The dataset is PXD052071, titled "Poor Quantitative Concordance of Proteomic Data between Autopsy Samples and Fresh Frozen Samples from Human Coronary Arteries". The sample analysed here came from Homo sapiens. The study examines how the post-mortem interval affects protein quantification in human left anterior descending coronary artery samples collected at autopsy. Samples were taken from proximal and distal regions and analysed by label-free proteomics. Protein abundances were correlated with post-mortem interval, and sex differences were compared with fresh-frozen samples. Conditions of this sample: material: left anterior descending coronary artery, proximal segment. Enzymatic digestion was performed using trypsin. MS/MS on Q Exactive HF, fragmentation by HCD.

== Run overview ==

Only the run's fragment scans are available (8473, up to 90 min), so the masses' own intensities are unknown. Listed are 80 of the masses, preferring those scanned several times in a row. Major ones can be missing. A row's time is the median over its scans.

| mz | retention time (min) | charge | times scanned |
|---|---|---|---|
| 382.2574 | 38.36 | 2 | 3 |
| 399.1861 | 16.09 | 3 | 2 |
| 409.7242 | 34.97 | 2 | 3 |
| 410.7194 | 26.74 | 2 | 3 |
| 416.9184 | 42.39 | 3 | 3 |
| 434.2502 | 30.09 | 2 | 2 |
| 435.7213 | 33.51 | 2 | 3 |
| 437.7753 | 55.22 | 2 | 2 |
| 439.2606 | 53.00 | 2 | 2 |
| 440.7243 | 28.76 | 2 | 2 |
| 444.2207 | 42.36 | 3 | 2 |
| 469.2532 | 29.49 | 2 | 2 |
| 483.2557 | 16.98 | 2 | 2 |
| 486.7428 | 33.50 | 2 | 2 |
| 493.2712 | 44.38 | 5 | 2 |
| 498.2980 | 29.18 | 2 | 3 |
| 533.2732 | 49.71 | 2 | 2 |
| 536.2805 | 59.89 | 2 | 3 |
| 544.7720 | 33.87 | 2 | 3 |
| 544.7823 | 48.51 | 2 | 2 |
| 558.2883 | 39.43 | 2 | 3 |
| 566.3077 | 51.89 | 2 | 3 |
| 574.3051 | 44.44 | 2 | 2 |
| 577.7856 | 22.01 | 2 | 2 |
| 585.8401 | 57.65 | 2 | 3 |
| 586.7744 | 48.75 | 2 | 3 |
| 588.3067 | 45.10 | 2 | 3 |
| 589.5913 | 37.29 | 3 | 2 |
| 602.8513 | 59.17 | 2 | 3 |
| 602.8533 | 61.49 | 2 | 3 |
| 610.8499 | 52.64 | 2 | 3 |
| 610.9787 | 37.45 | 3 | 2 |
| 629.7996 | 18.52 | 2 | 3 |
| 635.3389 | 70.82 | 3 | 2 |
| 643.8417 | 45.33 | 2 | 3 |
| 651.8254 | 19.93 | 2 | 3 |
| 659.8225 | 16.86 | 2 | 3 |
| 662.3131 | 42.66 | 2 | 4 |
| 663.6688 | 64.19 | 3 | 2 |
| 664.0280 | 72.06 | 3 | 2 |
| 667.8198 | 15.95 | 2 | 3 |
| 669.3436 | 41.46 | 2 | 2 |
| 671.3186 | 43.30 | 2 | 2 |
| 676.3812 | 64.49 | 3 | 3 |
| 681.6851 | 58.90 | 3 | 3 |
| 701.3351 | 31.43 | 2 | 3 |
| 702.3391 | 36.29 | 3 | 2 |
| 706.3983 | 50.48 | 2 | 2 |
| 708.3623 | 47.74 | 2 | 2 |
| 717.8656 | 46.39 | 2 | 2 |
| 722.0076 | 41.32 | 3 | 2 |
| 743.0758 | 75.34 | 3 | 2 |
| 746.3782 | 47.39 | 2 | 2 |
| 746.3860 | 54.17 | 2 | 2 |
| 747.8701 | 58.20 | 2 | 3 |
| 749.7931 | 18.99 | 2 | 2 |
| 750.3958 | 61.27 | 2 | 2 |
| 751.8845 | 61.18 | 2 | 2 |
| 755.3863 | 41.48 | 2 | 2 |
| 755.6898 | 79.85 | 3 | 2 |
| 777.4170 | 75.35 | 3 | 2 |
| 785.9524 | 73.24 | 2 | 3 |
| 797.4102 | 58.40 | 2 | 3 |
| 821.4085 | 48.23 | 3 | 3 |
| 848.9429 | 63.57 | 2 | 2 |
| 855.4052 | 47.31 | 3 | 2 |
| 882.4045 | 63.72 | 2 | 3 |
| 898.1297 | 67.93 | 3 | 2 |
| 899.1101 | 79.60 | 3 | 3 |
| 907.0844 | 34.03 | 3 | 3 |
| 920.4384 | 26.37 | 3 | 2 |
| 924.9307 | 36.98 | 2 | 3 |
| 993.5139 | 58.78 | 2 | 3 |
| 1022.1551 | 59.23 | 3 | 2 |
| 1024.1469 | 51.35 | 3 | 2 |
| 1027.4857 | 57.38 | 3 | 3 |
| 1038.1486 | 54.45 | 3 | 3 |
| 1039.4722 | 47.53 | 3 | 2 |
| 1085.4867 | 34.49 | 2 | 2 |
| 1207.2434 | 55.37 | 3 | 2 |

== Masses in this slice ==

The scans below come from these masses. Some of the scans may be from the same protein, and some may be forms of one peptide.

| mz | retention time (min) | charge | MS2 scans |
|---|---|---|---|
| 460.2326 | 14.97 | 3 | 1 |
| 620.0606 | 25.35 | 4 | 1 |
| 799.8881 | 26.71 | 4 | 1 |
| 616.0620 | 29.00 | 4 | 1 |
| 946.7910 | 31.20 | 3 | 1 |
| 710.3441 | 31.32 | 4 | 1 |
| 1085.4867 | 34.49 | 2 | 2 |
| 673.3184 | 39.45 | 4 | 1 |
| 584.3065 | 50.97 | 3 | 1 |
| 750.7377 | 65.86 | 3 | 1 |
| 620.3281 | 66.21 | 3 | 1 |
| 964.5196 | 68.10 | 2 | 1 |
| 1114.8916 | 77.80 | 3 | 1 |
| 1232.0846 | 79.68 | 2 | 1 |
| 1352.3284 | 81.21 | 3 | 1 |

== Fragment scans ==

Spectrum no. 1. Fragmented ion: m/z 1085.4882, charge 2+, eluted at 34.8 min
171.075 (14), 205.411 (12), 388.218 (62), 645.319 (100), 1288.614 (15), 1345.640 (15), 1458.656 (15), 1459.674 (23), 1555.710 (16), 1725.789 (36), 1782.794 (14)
Peak assignments: y4 at 388.218, y7 at 645.319, y14 at 1288.614, y15 at 1345.640, y19 at 1725.789, int. P(+15.99)G at 171.075
Sequence: GSDGQP(+15.99)GPP(+15.99)GPP(+15.99)GTAGFP(+15.99)GSP(+15.99)GAK (long shot)

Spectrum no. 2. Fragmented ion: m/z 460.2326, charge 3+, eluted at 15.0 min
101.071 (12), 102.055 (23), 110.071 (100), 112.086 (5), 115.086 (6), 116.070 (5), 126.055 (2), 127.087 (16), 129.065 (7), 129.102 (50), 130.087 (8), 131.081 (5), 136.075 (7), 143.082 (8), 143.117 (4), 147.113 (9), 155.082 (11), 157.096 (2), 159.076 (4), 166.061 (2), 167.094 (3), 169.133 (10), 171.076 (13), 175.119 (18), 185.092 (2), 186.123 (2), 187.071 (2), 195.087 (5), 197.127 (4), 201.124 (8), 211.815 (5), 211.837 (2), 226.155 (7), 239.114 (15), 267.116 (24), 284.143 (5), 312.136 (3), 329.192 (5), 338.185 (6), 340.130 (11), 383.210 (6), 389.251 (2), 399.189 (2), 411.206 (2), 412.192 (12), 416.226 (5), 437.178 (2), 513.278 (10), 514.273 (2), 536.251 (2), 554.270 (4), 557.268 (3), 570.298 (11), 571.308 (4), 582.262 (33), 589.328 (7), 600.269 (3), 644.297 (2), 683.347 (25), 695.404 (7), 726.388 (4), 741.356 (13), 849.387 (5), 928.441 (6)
Peak assignments: y1 at 175.119, y3 at 329.192, y5 at 513.278, y6 at 570.298, y7 at 683.347, b2 at 155.082, b10-NH3 at 849.387, a2 at 127.087, Imm-E at 102.055, Imm-R-NH3 at 112.086
Sequence: GPAGERGAP(+15.99)GP(+15.99)AGPR (toss-up) or GPAGERGAP(+15.99)GPAGP(+15.99)R (long shot)
The fragments leave the site open.

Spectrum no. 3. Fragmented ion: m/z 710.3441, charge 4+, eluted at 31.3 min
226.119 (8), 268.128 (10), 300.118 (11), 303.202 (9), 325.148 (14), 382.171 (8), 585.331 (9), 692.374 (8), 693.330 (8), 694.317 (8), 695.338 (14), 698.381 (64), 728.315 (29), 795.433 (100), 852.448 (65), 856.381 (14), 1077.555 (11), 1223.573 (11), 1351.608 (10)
Peak assignments: y3 at 303.202, y6 at 585.331, y7 at 698.381, y8 at 795.433, y9 at 852.448, y12 at 1077.555, b10 at 856.381, int. PQ at 226.119, int. GPP(+15.99) at 268.128, int. P(+15.99)GE at 300.118, int. GGPP(+15.99) at 325.148
Sequence: GAP(+15.99)GEKGEGGPP(+15.99)GVAGPP(+15.99)GGSGPAGPP(+15.99)GPQGVK (long shot)

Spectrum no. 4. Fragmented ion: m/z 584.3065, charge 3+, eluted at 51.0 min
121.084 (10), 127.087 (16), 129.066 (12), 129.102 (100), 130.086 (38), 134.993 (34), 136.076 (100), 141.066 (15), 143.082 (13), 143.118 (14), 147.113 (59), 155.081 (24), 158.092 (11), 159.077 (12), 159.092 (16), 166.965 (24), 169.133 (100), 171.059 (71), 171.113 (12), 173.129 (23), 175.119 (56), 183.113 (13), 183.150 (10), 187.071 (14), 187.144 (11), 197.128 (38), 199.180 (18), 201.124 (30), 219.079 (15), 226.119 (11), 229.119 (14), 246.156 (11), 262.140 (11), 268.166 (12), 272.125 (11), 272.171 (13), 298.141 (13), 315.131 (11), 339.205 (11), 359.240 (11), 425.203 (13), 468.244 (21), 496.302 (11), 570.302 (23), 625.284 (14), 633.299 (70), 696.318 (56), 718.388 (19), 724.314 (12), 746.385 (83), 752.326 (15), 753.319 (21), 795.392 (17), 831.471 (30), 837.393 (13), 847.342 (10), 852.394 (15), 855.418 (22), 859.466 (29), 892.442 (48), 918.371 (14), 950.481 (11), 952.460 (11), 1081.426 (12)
Peak assignments: y1 at 147.113, y2 at 262.140, y3 at 425.203, y5 at 625.284, y6 at 696.318, y7 at 795.392, y8 at 892.442, b5 at 633.299, b6 at 746.385, b7 at 859.466, y1-H2O at 129.102, y1-NH3 at 130.086, a6 at 718.388, a7 at 831.471, int. PVA at 268.166, int. AAE at 272.125, int. PVAA at 339.205, int. PVAAE at 468.244, Imm-Y at 136.076
Sequence: FAREEIIPVAAEYDK (near certain)

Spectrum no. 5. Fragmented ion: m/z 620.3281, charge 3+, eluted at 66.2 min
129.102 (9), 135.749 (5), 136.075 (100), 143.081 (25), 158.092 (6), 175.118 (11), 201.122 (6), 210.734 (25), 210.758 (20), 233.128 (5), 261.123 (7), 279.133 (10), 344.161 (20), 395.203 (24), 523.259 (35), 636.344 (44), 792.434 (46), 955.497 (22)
Peak assignments: y1 at 175.118, y3 at 395.203, y4 at 523.259, y5 at 636.344, y7 at 792.434, y8 at 955.497, b2 at 143.081, y1-NH3 at 158.092, int. TV at 201.122, int. PY-CO at 233.128, int. PY at 261.123, Imm-Y at 136.075
Sequence: AATPYTVSIYGVIQGYR (very likely)

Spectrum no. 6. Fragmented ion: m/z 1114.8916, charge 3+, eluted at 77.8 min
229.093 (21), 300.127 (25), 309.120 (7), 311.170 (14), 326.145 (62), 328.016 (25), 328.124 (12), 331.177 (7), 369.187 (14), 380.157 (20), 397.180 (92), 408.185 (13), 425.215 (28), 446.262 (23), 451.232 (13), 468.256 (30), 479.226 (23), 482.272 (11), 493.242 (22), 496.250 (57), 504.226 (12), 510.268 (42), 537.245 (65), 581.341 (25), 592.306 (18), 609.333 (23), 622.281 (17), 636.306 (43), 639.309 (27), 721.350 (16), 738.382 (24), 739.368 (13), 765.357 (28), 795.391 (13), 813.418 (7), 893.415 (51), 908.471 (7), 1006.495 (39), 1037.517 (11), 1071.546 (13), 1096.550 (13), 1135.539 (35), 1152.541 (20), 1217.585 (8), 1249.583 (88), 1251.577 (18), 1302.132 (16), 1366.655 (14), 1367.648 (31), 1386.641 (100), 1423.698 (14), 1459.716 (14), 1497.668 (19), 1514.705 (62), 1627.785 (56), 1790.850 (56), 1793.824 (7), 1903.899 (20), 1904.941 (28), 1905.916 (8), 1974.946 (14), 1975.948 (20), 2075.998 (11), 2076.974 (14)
Peak assignments: nothing assigned
Sequence: unidentified

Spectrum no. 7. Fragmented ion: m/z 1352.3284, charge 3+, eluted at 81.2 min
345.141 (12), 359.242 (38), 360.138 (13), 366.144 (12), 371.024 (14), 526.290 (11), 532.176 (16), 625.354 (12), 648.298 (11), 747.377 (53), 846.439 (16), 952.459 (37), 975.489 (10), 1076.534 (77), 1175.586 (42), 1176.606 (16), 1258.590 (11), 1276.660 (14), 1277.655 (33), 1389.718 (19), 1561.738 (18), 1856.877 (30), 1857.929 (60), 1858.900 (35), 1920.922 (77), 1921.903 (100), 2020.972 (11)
Peak assignments: y3 at 359.242, y6 at 747.377, y7 at 846.439, y8 at 975.489, y9 at 1076.534, y10 at 1175.586, y11 at 1276.660, y12 at 1389.718, y17++ at 952.459, b6 at 648.298, b18 at 1920.922, int. TQD at 345.141, int. TEE at 360.138, y11 iso1 at 1277.655
Sequence: GVTQDFSTTP(+15.99)LSVEVLTEEVPDMGNLTVTEVSWDALR with an M+3 precursor (toss-up) or GVTQDFSTTPLSVEVLTEEVPDM(+15.99)GN(+0.98)LTVTEVSWDALR with an M+2 precursor (long shot)

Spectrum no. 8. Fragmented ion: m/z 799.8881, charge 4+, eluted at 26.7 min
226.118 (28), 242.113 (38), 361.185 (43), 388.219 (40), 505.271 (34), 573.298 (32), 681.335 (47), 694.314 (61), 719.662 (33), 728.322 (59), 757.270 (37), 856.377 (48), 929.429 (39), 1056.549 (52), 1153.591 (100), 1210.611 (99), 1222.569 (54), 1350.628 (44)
Peak assignments: y3 at 361.185, y10 at 1056.549, y11 at 1153.591, y12 at 1210.611, b3 at 242.113, b10 at 856.377, b14 at 1222.569, b16 at 1350.628, y14-NH3++ at 681.335, int. AGP at 226.118
Sequence: GAP(+15.99)GEKGEGGPP(+15.99)GVAGPP(+15.99)GGSGPAGPP(+15.99)GP(+15.99)QGVKGER (long shot)

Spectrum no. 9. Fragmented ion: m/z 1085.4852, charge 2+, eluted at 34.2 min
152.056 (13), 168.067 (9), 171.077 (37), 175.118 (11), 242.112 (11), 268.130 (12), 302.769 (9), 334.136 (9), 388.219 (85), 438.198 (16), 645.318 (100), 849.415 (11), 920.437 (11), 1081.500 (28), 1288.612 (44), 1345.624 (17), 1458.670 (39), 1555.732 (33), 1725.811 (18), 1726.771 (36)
Peak assignments: y4 at 388.219, y7 at 645.318, y9 at 849.415, y10 at 920.437, y14 at 1288.612, y15 at 1345.624, y16 at 1458.670, y17 at 1555.732, y19 at 1725.811, int. P(+15.99)G at 171.077, int. QP(+15.99) at 242.112, int. P(+15.99)GP at 268.130, int. P(+15.99)GPP(+15.99)G at 438.198
Sequence: GSDGQP(+15.99)GPP(+15.99)GPP(+15.99)GTAGFP(+15.99)GSP(+15.99)GAK (long shot)

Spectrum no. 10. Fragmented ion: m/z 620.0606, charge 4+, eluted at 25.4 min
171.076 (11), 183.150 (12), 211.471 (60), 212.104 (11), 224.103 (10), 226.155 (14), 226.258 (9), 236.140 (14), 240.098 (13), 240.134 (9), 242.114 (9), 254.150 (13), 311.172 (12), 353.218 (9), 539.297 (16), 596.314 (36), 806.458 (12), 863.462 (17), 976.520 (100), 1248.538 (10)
Peak assignments: y5 at 539.297, y6 at 596.314, y8 at 806.458, y9 at 863.462, y10 at 976.520, b3 at 254.150, b4 at 311.172, b3-H2O at 236.140, a3 at 226.155, int. P(+15.99)G at 171.076, int. GPS-H2O at 224.103, int. GPS at 242.114
Sequence: GPVGPSGPP(+15.99)GKDGTSGHP(+15.99)GPIGPP(+15.99)GPR (long shot)

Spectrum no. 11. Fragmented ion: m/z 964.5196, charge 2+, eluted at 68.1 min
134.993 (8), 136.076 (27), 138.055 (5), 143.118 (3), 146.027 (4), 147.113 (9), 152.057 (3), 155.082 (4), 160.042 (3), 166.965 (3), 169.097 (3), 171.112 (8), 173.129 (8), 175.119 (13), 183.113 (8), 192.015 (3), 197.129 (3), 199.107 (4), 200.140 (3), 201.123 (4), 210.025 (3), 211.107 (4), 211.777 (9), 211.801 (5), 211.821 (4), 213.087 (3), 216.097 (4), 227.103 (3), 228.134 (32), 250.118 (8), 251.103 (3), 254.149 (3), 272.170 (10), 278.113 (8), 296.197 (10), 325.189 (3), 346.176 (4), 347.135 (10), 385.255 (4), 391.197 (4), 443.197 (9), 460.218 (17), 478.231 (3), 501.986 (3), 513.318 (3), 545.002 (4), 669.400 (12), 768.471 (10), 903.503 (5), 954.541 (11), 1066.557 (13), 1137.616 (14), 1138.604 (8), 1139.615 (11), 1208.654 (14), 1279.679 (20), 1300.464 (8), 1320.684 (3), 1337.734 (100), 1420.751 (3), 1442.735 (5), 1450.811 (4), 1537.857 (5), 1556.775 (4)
Peak assignments: y1 at 175.119, y2 at 272.170, y3 at 385.255, y4 at 513.318, y6 at 669.400, y7 at 768.471, y8 at 954.541, y10 at 1139.615, y12 at 1337.734, y13 at 1450.811, y14 at 1537.857, b2 at 228.134, b3 at 391.197, b4 at 478.231, y12-NH3 at 1320.684, b2-NH3 at 211.107, b4-H2O at 460.218, a2 at 200.140, int. PT-CO at 171.112, int. SL-CO at 173.129, int. SL-H2O at 183.113, int. PT at 199.107, int. SL at 201.123, int. NY-CO at 250.118, int. YS at 251.103, int. NY at 278.113, Imm-Y at 136.076
Sequence: LNYSLPTGQWVGVQLPR (near certain)

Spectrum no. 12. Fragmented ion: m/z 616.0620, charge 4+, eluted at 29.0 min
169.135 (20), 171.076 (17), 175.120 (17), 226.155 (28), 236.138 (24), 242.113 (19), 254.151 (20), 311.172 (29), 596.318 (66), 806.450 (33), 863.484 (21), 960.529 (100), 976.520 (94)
Peak assignments: y1 at 175.120, y6 at 596.318, y8 at 806.450, y9 at 863.484, y10 at 960.529, b3 at 254.151, b4 at 311.172, b3-H2O at 236.138, a3 at 226.155, int. P(+15.99)G at 171.076, int. GPS at 242.113
Sequence: GPVGPSGPP(+15.99)GKDGTSGHPGPIGPP(+15.99)GPR (long shot) or GPVGPSGPPGKDGTSGHP(+15.99)GPIGPP(+15.99)GPR (long shot)
The fragments leave the site open.

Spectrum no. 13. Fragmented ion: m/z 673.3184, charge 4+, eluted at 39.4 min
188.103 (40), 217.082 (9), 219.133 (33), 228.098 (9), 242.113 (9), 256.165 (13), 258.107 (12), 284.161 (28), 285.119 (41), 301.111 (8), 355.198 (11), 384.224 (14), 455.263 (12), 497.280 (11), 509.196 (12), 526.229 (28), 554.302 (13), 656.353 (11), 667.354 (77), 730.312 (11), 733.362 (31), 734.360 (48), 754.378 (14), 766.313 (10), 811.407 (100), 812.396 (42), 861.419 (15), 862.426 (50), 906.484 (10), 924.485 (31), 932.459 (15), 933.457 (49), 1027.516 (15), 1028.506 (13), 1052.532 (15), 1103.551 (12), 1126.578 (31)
Peak assignments: y5 at 497.280, y6 at 554.302, y7 at 667.354, y8 at 754.378, y9 at 811.407, y10 at 924.485, y12 at 1052.532, b8 at 730.312, y10-H2O at 906.484, int. P(+15.99)GA at 242.113, int. P(+15.99)GS at 258.107, int. P(+15.99)GN at 285.119
Sequence: GFP(+15.99)GNP(+15.99)GAP(+15.99)GSP(+15.99)GPAGQQGAIGSP(+15.99)GPAGPR (long shot)

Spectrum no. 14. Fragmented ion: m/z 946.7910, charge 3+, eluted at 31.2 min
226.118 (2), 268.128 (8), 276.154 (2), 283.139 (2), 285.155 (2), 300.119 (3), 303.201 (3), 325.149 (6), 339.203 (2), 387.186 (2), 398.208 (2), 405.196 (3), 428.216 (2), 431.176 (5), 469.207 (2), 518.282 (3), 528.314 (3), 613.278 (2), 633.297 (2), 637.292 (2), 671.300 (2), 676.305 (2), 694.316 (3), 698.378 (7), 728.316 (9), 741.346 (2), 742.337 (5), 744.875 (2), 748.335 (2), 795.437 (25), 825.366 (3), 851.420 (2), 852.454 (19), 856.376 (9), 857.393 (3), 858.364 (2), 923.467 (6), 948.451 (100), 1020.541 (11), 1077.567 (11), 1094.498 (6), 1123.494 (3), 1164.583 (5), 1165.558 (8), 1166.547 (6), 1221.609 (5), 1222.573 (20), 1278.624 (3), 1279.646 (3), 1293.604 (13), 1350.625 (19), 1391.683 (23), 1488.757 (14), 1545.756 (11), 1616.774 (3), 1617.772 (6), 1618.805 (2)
Peak assignments: y3 at 303.201, y5 at 528.314, y7 at 698.378, y8 at 795.437, y9 at 852.454, y11 at 1020.541, y12 at 1077.567, y13 at 1164.583, y14 at 1221.609, y15 at 1278.624, y16 at 1391.683, y17 at 1488.757, y17++ at 744.875, y18 at 1545.756, y19 at 1616.774, b8 at 742.337, b10 at 856.376, b13 at 1123.494, b14 at 1222.573, b15 at 1293.604, b16 at 1350.625, int. PQ at 226.118, int. GPP(+15.99) at 268.128, int. GPQ at 283.139, int. QGV at 285.155, int. P(+15.99)GE at 300.119, int. GGPP(+15.99) at 325.149, y19 iso1 at 1617.772
Sequence: GAP(+15.99)GEKGEGGPP(+15.99)GVAGPP(+15.99)GGSGPAGPP(+15.99)GPQGVK (toss-up)

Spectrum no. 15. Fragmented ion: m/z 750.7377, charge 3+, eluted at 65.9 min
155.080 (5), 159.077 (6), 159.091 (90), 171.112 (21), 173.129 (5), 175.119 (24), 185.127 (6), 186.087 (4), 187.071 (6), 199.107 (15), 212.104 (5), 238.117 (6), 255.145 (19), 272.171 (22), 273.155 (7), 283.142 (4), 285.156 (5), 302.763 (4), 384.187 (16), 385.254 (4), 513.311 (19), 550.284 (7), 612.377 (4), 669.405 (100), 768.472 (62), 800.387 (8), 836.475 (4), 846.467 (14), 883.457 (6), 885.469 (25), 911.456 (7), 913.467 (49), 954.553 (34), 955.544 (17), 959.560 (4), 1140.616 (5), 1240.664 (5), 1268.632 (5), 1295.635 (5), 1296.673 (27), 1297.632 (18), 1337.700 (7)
Peak assignments: y1 at 175.119, y2 at 272.171, y3 at 385.254, y4 at 513.311, y5 at 612.377, y6 at 669.405, y7 at 768.472, y8 at 954.553, y11 at 1240.664, b7 at 911.456, y2-NH3 at 255.145, int. TG at 159.077, int. PT-CO at 171.112, int. GQ at 186.087, int. PT at 199.107, int. GVQ at 285.156, int. PTGQ at 384.187, Imm-W at 159.091
Sequence: YRLN(+0.98)YSLPTGQWVGVQLPR with an M+2 precursor (very likely)

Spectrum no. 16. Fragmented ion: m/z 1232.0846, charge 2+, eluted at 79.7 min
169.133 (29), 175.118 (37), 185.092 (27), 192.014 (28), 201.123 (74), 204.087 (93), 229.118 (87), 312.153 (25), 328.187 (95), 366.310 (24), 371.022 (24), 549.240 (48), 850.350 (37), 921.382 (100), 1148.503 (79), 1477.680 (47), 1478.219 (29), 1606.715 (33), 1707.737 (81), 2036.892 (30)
Peak assignments: y1 at 175.118, y4 at 549.240, y6 at 850.350, y7 at 921.382, y9 at 1148.503, y12 at 1477.680, y13 at 1606.715, y14 at 1707.737, y17 at 2036.892, b2 at 229.118, b3 at 328.187, a2 at 201.123
Sequence: DLVVTEVTEETVNLAWDNEMR (near certain)

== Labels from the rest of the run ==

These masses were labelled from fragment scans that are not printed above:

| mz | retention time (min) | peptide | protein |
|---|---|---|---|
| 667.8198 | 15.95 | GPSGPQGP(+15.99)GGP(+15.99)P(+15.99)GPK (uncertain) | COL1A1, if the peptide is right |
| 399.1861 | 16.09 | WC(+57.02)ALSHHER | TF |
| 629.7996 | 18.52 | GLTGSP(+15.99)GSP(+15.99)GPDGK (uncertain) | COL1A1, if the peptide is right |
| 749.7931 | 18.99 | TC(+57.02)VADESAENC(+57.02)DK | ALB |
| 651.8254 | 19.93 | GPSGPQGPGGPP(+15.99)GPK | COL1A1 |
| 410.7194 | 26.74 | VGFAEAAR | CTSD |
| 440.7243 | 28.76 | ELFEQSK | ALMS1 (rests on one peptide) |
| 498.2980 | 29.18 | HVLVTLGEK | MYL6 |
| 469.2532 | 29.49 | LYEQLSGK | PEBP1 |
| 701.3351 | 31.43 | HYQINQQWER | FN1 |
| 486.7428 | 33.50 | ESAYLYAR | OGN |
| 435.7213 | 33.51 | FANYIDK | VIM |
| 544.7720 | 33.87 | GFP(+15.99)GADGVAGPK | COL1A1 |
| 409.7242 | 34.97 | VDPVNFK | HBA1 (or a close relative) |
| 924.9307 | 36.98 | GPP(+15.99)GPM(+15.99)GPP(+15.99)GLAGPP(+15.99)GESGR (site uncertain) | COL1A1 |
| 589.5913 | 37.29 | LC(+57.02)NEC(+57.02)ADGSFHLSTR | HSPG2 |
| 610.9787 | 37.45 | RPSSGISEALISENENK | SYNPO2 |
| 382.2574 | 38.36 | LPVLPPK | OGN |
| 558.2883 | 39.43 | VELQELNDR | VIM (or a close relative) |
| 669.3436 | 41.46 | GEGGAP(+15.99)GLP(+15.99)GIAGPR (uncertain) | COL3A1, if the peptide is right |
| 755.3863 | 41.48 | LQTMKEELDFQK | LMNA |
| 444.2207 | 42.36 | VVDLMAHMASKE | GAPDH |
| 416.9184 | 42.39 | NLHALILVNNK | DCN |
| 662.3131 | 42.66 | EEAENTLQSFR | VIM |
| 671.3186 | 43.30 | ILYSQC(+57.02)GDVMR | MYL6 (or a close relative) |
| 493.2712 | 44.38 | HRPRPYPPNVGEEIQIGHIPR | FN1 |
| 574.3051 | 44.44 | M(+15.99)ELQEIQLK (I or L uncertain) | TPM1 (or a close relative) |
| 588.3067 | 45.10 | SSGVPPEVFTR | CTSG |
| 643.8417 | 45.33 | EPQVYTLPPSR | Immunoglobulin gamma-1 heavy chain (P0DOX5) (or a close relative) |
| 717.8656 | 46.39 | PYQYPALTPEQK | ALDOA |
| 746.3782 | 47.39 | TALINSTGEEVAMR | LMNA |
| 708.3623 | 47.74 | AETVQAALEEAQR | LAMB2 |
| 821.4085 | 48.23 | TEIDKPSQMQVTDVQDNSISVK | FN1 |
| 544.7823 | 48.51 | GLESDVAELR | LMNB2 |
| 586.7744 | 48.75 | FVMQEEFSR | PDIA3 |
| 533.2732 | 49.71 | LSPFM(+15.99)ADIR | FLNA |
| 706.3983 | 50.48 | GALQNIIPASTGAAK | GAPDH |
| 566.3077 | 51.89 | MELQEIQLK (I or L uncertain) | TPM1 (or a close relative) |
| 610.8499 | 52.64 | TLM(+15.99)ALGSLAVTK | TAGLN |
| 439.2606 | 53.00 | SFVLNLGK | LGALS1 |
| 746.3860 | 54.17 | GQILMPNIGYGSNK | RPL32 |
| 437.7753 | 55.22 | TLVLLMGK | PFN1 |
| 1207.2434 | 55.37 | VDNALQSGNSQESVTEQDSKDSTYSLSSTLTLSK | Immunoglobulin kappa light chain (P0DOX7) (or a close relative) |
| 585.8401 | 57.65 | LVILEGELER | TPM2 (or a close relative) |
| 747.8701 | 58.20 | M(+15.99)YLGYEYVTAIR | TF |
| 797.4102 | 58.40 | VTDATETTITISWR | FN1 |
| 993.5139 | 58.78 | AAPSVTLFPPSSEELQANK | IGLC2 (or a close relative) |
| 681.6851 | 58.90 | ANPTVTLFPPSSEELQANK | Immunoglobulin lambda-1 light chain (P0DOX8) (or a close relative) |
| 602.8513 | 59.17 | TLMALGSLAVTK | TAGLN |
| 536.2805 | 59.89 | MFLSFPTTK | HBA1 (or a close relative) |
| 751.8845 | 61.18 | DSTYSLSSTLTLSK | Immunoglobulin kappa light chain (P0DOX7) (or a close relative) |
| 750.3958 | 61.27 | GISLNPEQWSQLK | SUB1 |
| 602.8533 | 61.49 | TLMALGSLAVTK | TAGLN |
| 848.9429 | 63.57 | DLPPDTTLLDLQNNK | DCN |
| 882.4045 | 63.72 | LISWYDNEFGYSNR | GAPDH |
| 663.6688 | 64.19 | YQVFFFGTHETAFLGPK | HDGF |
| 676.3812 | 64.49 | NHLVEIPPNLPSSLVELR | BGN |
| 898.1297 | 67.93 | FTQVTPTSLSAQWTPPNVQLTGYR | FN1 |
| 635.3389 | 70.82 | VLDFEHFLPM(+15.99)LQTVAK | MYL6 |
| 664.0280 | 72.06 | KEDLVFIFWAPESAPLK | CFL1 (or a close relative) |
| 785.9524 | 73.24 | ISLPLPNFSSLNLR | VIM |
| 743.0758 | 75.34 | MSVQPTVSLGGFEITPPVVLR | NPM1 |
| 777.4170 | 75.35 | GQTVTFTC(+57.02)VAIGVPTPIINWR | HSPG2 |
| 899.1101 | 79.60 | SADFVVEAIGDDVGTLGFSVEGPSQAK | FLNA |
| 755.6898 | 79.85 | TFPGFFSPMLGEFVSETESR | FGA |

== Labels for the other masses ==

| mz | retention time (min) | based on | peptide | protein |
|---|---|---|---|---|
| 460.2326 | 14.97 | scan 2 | GPAGERGAP(+15.99)GP(+15.99)AGPR (only a guess) | COL3A1, if the peptide is right |
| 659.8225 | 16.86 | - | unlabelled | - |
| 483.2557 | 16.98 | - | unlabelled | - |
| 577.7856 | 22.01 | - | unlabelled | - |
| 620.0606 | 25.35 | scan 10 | GPVGPSGPP(+15.99)GKDGTSGHP(+15.99)GPIGPP(+15.99)GPR (only a guess) | COL3A1, if the peptide is right |
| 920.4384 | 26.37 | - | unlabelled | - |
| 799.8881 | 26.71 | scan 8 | GAP(+15.99)GEKGEGGPP(+15.99)GVAGPP(+15.99)GGSGPAGPP(+15.99)GP(+15.99)QGVKGER (only a guess) | COL3A1, if the peptide is right |
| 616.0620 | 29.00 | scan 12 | GPVGPSGPP(+15.99)GKDGTSGHPGPIGPP(+15.99)GPR (only a guess) | COL3A1, if the peptide is right |
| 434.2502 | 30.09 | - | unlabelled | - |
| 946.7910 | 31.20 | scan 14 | GAP(+15.99)GEKGEGGPP(+15.99)GVAGPP(+15.99)GGSGPAGPP(+15.99)GPQGVK (uncertain) | COL3A1, if the peptide is right |
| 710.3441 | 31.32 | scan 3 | GAP(+15.99)GEKGEGGPP(+15.99)GVAGPP(+15.99)GGSGPAGPP(+15.99)GPQGVK (only a guess) | COL3A1, if the peptide is right |
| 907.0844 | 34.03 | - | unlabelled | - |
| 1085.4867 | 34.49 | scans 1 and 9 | GSDGQP(+15.99)GPP(+15.99)GPP(+15.99)GTAGFP(+15.99)GSP(+15.99)GAK (only a guess) | COL3A1, if the peptide is right |
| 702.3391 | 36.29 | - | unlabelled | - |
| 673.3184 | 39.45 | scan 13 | GFP(+15.99)GNP(+15.99)GAP(+15.99)GSP(+15.99)GPAGQQGAIGSP(+15.99)GPAGPR (only a guess) | COL3A1, if the peptide is right |
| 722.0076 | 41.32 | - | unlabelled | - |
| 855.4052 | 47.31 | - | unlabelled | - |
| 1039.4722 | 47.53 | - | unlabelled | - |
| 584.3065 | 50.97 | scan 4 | FAREEIIPVAAEYDK | ACADM |
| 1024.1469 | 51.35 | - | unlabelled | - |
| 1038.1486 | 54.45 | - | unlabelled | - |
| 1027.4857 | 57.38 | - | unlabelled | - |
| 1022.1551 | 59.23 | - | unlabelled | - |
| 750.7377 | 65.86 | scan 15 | YRLN(+0.98)YSLPTGQWVGVQLPR with an M+2 precursor | TNC |
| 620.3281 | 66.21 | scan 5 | AATPYTVSIYGVIQGYR | TNC |
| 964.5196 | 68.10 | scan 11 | LNYSLPTGQWVGVQLPR | TNC |
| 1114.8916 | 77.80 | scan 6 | unlabelled | - |
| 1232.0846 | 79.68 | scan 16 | DLVVTEVTEETVNLAWDNEMR | TNC |
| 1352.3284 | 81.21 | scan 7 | GVTQDFSTTP(+15.99)LSVEVLTEEVPDMGNLTVTEVSWDALR with an M+3 precursor (modification uncertain) | TNC |

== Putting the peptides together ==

- Scans 5, 7, 11, 15 and 16: 5 peptides of Tenascin (TNC, P24821). These scans cover residues 628-648, 1015-1033, 1136-1152 and 1237-1273 of its 2201 residues.